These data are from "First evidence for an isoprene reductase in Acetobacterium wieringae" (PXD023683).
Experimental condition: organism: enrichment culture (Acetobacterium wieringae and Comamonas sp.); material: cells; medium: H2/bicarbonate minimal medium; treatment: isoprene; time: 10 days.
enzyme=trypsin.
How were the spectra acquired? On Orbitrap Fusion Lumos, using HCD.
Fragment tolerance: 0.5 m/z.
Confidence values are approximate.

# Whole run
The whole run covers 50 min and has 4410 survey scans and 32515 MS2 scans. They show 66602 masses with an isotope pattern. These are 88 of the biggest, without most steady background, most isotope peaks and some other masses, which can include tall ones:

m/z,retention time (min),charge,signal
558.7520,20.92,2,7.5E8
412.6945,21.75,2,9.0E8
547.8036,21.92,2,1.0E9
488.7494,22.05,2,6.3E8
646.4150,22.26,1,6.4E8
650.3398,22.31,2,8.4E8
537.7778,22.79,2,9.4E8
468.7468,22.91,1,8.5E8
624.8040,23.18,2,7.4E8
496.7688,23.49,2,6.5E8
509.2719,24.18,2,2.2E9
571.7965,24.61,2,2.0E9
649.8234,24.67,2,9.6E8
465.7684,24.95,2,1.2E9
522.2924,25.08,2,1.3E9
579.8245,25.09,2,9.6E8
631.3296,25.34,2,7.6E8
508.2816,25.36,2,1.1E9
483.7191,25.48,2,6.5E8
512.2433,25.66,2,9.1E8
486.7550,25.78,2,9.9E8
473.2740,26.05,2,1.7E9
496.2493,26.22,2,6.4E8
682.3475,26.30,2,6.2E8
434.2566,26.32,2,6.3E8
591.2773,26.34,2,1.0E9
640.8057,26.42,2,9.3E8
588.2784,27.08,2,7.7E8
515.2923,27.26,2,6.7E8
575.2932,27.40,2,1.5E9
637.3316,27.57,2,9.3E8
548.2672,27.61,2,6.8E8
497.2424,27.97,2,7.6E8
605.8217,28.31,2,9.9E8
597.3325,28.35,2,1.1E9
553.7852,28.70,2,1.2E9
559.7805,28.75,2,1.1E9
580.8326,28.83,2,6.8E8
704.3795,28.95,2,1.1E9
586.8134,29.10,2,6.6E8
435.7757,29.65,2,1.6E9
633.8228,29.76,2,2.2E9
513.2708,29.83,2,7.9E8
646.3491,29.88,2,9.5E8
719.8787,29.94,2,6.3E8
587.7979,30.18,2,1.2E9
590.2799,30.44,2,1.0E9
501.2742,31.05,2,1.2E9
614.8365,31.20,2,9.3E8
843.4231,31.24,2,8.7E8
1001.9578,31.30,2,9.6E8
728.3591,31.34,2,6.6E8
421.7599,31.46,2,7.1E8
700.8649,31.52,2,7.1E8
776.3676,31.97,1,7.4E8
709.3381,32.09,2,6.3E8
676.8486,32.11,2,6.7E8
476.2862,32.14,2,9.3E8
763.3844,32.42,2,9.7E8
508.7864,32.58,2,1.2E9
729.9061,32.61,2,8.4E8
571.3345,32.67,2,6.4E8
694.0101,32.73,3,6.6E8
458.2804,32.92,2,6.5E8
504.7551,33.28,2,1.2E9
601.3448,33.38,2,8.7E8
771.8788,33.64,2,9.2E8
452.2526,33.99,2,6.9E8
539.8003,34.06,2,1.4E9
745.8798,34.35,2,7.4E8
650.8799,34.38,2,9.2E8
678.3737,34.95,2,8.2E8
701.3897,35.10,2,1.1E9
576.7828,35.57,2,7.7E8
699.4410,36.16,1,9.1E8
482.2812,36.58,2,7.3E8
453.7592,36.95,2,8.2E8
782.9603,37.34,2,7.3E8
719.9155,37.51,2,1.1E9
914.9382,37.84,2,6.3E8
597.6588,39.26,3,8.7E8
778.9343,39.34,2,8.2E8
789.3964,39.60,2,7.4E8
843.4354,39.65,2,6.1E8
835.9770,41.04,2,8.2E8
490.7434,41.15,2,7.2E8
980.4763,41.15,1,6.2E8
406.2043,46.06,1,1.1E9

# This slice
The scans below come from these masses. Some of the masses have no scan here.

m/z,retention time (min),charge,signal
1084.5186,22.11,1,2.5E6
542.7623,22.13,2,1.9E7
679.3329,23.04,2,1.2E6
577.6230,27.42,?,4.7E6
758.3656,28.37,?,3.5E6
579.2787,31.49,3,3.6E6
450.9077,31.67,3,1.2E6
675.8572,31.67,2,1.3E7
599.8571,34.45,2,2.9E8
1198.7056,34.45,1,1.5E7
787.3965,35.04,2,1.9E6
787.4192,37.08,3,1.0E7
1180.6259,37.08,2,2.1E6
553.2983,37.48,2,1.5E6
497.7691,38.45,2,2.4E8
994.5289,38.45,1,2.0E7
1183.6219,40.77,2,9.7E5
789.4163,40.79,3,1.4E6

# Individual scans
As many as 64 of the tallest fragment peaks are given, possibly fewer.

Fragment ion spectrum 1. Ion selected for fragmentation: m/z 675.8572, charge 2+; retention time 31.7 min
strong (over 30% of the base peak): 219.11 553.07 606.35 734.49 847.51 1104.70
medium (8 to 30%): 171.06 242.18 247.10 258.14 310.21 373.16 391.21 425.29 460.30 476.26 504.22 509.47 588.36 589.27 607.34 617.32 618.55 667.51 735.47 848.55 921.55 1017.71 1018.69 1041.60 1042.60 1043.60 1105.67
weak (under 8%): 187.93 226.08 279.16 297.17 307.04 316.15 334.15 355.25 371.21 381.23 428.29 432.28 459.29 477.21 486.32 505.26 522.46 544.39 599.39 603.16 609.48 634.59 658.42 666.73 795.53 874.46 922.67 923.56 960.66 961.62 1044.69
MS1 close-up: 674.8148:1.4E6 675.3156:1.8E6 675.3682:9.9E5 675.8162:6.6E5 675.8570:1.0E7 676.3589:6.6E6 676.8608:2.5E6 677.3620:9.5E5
Match: DMSGLLKPGAAYK, probability 0.99
Peak assignments: 310.21 is y2; 381.23 is y3; 606.35 is y6; 734.49 is y7; 847.51 is y8; 960.66 is y9; 1017.71 is y10; 1104.70 is y11; 553.07 is y11 2+; 618.55 is y12 2+; 247.10 is b2; 334.15 is b3; 391.21 is b4; 504.22 is b5; 617.32 is b6; 1041.60 is b11; 588.36 is y6-H2O; 316.15 is b3-H2O; 373.16 is b4-H2O; 486.32 is b5-H2O; 599.39 is b6-H2O; 219.11 is a2; 476.26 is a5; 509.47 is y5 or y10 2+; 505.26 is b5 13C; 607.34 is y6 13C; 735.47 is y7 13C; 848.55 is y8 13C; 961.62 is y9 13C; 1018.69 is y10 13C; 1105.67 is y11 13C

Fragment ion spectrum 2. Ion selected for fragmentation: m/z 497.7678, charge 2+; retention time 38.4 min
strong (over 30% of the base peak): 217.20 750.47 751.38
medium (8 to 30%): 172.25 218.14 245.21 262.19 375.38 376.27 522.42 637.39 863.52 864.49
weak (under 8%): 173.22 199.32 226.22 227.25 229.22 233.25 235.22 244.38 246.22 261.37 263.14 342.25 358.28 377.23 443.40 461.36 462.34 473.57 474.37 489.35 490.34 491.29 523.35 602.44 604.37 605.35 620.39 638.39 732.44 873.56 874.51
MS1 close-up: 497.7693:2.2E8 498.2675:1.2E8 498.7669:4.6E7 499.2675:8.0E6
Match: MILDFIDK, probability 0.99
Peak assignments: 262.19 is y2; 375.38 is y3; 522.42 is y4; 637.39 is y5; 750.47 is y6; 863.52 is y7; 245.21 is b2; 217.20 is a2; 523.35 is y4 13C; 638.39 is y5 13C; 751.38 is y6 13C; 864.49 is y7 13C

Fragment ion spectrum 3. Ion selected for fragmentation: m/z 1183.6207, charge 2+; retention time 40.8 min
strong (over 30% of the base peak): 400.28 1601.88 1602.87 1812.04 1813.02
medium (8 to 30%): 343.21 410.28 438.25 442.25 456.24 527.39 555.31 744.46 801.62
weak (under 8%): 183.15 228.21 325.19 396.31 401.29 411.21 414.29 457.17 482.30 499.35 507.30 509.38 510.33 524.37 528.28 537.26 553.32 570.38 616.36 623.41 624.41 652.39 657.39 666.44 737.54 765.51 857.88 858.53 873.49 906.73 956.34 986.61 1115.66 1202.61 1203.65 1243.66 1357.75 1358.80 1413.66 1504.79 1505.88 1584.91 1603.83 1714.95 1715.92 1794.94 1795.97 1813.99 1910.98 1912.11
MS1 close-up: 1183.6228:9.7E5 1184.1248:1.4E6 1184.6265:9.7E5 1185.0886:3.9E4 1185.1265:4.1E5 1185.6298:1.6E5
Match: LGGLDVPIPFNQELESSAVPQR, probability 0.95
Peak assignments: 400.28 is y3; 499.35 is y4; 570.38 is y5; 657.39 is y6; 744.46 is y7; 873.49 is y8; 986.61 is y9; 1115.66 is y10; 1243.66 is y11; 1357.75 is y12; 1504.79 is y13; 1601.88 is y14; 801.62 is y14 2+; 1714.95 is y15; 1812.04 is y16; 906.73 is y16 2+; 1910.98 is y17; 228.21 is b3; 456.24 is b5; 555.31 is b6; 652.39 is b7; 765.51 is b8; 482.30 is y4-NH3; 553.32 is y5-NH3; 1584.91 is y14-NH3; 1794.94 is y16-NH3; 438.25 is b5-H2O; 537.26 is b6-H2O; 527.39 is a6; 624.41 is a7; 737.54 is a8; 401.29 is y3 13C; 457.17 is b5 13C; 1358.80 is y12 13C; 1505.88 is y13 13C; 1602.87 is y14 13C; 1715.92 is y15 13C; 1795.97 is y16-NH3 13C; 1813.02 is y16 13C; 1912.11 is y17 13C

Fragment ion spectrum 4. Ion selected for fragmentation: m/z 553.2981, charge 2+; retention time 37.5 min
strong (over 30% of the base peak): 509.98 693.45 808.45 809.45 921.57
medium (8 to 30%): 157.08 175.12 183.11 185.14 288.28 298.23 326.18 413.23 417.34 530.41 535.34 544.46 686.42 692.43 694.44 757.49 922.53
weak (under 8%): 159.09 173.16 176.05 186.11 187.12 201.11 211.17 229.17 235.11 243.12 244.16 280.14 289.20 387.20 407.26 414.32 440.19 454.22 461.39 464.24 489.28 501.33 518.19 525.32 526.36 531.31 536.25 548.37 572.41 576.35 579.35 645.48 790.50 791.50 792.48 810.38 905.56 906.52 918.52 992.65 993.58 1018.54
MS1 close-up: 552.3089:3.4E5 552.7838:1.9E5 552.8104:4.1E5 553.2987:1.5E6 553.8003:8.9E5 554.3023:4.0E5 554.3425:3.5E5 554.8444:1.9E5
Match: SPLDYLEIR, probability 0.99
Peak assignments: 175.12 is y1; 288.28 is y2; 417.34 is y3; 530.41 is y4; 693.45 is y5; 808.45 is y6; 921.57 is y7; 461.39 is y7 2+; 1018.54 is y8; 509.98 is y8 2+; 185.14 is b2; 298.23 is b3; 413.23 is b4; 576.35 is b5; 791.50 is y6-NH3; 280.14 is b3-H2O; 548.37 is a5; 157.08 is a2 or y1-H2O; 544.46 is parent-H2O 2+; 414.32 is b4 13C; 531.31 is y4 13C; 694.44 is y5 13C; 809.45 is y6 13C; 922.53 is y7 13C

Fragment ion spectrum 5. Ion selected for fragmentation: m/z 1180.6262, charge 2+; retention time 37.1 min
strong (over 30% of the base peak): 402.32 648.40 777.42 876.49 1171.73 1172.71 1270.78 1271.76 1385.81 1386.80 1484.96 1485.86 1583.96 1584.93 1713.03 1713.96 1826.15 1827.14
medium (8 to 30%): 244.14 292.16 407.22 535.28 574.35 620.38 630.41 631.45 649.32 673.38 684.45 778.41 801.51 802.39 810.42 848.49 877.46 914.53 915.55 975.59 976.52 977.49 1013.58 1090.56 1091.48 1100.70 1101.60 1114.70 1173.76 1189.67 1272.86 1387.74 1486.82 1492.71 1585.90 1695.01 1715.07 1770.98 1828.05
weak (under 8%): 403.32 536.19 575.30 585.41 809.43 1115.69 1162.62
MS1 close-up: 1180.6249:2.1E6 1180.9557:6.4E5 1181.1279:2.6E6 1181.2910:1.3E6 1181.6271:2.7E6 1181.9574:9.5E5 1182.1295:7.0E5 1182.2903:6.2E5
Match: YQDKLEVVDVGTVIQVGDGVAR, probability 0.99
Peak assignments: 402.32 is y4; 574.35 is y6; 673.38 is y7; 801.51 is y8; 914.53 is y9; 1013.58 is y10; 1114.70 is y11; 1270.78 is y13; 1385.81 is y14; 1484.96 is y15; 1583.96 is y16; 1713.03 is y17; 1826.15 is y18; 292.16 is b2; 407.22 is b3; 535.28 is b4; 648.40 is b5; 777.42 is b6; 876.49 is b7; 975.59 is b8; 1090.56 is b9; 1189.67 is b10; 684.45 is y14-H2O 2+; 1695.01 is y17-H2O; 630.41 is b5-H2O; 620.38 is a5; 848.49 is a7; 403.32 is y4 13C; 575.30 is y6 13C; 649.32 is b5 13C; 778.41 is b6 13C; 802.39 is y8 13C; 877.46 is b7 13C; 915.55 is y9 13C; 976.52 is b8 13C; 1091.48 is b9 13C; 1115.69 is y11 13C; 1271.76 is y13 13C; 1386.80 is y14 13C; 1485.86 is y15 13C; 1584.93 is y16 13C; 1713.96 is y17 13C; 1827.14 is y18 13C

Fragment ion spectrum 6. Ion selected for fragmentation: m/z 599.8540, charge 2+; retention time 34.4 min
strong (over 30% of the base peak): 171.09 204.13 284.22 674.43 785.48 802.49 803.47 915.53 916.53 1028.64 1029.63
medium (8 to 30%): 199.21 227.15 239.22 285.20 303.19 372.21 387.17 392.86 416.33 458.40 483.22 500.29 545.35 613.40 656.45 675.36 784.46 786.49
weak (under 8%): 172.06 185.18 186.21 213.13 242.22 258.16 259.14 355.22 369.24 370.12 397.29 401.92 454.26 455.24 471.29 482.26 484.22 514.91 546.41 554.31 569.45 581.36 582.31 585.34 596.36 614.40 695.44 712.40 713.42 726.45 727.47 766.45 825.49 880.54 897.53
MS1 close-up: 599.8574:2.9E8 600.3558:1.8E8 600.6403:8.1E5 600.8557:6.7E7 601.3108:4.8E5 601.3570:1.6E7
Match: AVLLQEELVGK, probability 0.99
Peak assignments: 204.13 is y2; 303.19 is y3; 416.33 is y4; 545.35 is y5; 674.43 is y6; 802.49 is y7; 401.92 is y7 2+; 915.53 is y8; 458.40 is y8 2+; 1028.64 is y9; 514.91 is y9 2+; 171.09 is b2; 284.22 is b3; 397.29 is b4; 186.21 is y2-H2O; 656.45 is y6-H2O; 784.46 is y7-H2O; 392.86 is y7-H2O 2+; 897.53 is y8-H2O; 766.45 is b7-NH3; 369.24 is a4; 546.41 is y5 13C; 675.36 is y6 13C; 803.47 is y7 13C; 916.53 is y8 13C; 1029.63 is y9 13C

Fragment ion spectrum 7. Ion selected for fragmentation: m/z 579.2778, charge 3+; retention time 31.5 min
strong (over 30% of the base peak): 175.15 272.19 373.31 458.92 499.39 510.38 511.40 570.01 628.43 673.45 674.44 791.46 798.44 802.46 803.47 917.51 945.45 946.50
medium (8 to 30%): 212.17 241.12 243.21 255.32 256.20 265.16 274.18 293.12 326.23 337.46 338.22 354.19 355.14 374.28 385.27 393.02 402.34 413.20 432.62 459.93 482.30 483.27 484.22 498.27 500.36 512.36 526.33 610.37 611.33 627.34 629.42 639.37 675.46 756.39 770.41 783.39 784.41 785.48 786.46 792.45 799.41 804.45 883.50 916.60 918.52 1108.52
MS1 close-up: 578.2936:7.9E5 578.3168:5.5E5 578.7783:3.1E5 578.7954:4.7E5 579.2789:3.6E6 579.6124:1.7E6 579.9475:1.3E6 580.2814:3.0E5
Match: GMSHITGGGFYENIPR, probability 0.99
Peak assignments: 175.15 is y1; 272.19 is y2; 385.27 is y3; 499.39 is y4; 628.43 is y5; 791.46 is y6; 413.20 is b4; 526.33 is b5; 627.34 is b6; 798.44 is b9; 945.45 is b10; 1108.52 is b11; 482.30 is y4-NH3; 498.27 is y8 2+ or a5; 610.37 is y5-H2O or b12-H2O 2+; 500.36 is y4 13C; 629.42 is y5 13C; 792.45 is y6 13C; 799.41 is b9 13C; 946.50 is b10 13C

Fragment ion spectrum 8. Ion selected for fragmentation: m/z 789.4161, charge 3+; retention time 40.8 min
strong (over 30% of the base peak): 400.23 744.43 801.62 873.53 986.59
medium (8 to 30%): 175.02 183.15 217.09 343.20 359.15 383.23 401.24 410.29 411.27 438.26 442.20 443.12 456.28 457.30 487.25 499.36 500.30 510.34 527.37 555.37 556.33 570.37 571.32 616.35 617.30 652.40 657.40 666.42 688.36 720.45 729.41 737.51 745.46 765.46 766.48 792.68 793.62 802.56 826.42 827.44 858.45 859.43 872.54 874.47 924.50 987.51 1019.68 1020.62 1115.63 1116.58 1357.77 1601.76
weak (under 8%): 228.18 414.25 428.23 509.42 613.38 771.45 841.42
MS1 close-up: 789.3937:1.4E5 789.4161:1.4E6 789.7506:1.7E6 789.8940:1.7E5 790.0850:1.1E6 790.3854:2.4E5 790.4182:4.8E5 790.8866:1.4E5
The same neutral mass as scan 3, at another charge and at about the same time. The peaks in common include scan 3's y6, y7, y8, y9, y10, y12, y14 and y14 2+.
Match: LGGLDVPIPFNQELESSAVPQR, probability 0.99
Peak assignments: 175.02 is y1; 400.23 is y3; 499.36 is y4; 570.37 is y5; 657.40 is y6; 744.43 is y7; 873.53 is y8; 986.59 is y9; 1115.63 is y10; 1357.77 is y12; 1601.76 is y14; 801.62 is y14 2+; 228.18 is b3; 456.28 is b5; 555.37 is b6; 652.40 is b7; 765.46 is b8; 613.38 is y11-H2O 2+; 792.68 is y14-H2O 2+; 438.26 is b5-H2O; 527.37 is a6; 737.51 is a8; 383.23 is y3-NH3 or b8 2+; 401.24 is y3 13C; 500.30 is y4 13C; 556.33 is b6 13C; 571.32 is y5 13C; 745.46 is y7 13C; 766.48 is b8 13C; 874.47 is y8 13C; 987.51 is y9 13C; 1116.58 is y10 13C

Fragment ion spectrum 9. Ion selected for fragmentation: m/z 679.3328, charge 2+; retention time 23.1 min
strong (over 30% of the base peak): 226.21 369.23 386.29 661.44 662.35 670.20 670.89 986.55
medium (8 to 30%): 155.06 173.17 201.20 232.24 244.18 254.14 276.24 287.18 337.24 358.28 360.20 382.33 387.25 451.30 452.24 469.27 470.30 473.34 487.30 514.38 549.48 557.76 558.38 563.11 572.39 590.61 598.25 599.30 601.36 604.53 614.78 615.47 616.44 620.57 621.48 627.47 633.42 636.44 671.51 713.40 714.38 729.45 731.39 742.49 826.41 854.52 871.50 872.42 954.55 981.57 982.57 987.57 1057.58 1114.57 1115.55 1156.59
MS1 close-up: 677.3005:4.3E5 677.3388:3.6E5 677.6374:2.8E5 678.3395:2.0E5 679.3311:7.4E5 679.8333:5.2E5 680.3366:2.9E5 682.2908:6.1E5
Match: ENKDEDLKPGVN, probability 0.99
Peak assignments: 232.24 is y2; 386.29 is y4; 514.38 is y5; 627.47 is y6; 742.49 is y7; 871.50 is y8; 986.55 is y9; 1114.57 is y10; 244.18 is b2; 487.30 is b4; 731.39 is b6; 369.23 is y4-NH3; 854.52 is y8-NH3; 226.21 is b2-H2O; 469.27 is b4-H2O; 598.25 is b5-H2O; 713.40 is b6-H2O; 826.41 is b7-H2O; 954.55 is b8-H2O; 670.20 is parent-H2O 2+; 387.25 is y4 13C; 872.42 is y8 13C; 987.57 is y9 13C; 1115.55 is y10 13C

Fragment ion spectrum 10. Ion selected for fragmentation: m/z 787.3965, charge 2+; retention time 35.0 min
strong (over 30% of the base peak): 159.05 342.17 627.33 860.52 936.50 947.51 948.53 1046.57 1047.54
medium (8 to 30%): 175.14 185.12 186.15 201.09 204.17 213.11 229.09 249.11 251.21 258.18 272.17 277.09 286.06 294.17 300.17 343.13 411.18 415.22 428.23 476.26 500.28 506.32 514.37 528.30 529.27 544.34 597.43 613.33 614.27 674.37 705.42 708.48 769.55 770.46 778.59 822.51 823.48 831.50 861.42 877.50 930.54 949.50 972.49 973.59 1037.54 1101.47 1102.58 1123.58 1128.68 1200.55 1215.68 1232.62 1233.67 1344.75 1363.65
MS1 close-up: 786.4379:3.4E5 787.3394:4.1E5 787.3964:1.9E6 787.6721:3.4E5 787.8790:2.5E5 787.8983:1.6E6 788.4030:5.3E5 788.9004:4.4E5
Match: IDIWVSGENNELGK, probability 0.99
Peak assignments: 204.17 is y2; 674.37 is y6; 860.52 is y8; 947.51 is y9; 1046.57 is y10; 1232.62 is y11; 229.09 is b2; 342.17 is b3; 528.30 is b4; 627.33 is b5; 1128.68 is b10; 186.15 is y2-H2O; 300.17 is y3-NH3; 428.23 is y4-H2O; 201.09 is a2; 500.28 is a4; 778.59 is parent-H2O 2+; 159.05 is imm(W); 861.42 is y8 13C; 948.53 is y9 13C; 1047.54 is y10 13C; 1233.67 is y11 13C

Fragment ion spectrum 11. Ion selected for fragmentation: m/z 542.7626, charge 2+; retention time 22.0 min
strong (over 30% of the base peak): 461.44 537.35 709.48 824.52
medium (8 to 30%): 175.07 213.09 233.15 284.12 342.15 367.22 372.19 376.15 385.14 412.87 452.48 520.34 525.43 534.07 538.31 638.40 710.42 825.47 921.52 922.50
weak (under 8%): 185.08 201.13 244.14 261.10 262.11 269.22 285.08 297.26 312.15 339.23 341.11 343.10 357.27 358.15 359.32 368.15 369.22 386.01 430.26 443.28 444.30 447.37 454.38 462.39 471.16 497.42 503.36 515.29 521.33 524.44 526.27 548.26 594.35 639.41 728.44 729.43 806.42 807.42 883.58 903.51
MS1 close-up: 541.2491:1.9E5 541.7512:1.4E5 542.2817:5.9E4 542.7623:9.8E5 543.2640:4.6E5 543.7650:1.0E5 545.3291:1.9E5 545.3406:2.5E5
Match: YPDATPAGHR, probability 0.99
Peak assignments: 175.07 is y1; 312.15 is y2; 369.22 is y3; 537.35 is y5; 269.22 is y5 2+; 638.40 is y6; 709.48 is y7; 824.52 is y8; 412.87 is y8 2+; 921.52 is y9; 461.44 is y9 2+; 261.10 is b2; 376.15 is b3; 447.37 is b4; 548.26 is b5; 806.42 is y8-H2O; 903.51 is y9-H2O; 452.48 is y9-H2O 2+; 358.15 is b3-H2O; 233.15 is a2; 520.34 is y5-NH3 or a5; 534.07 is parent-H2O 2+; 538.31 is y5 13C; 639.41 is y6 13C; 710.42 is y7 13C; 825.47 is y8 13C; 922.50 is y9 13C

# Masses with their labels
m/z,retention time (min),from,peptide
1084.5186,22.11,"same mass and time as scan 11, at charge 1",YPDATPAGHR
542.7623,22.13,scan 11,YPDATPAGHR
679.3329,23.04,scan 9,ENKDEDLKPGVN
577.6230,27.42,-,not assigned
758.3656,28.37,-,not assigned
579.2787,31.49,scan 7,GMSHITGGGFYENIPR
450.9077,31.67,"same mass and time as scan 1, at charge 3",DMSGLLKPGAAYK
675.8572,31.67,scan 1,DMSGLLKPGAAYK
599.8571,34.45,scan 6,AVLLQEELVGK
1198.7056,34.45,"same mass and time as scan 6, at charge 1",AVLLQEELVGK
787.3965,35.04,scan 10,IDIWVSGENNELGK
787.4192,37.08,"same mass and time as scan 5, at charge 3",YQDKLEVVDVGTVIQVGDGVAR
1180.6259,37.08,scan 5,YQDKLEVVDVGTVIQVGDGVAR
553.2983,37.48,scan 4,SPLDYLEIR
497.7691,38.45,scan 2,MILDFIDK
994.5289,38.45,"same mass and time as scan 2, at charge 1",MILDFIDK
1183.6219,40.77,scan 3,LGGLDVPIPFNQELESSAVPQR
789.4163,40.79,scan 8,LGGLDVPIPFNQELESSAVPQR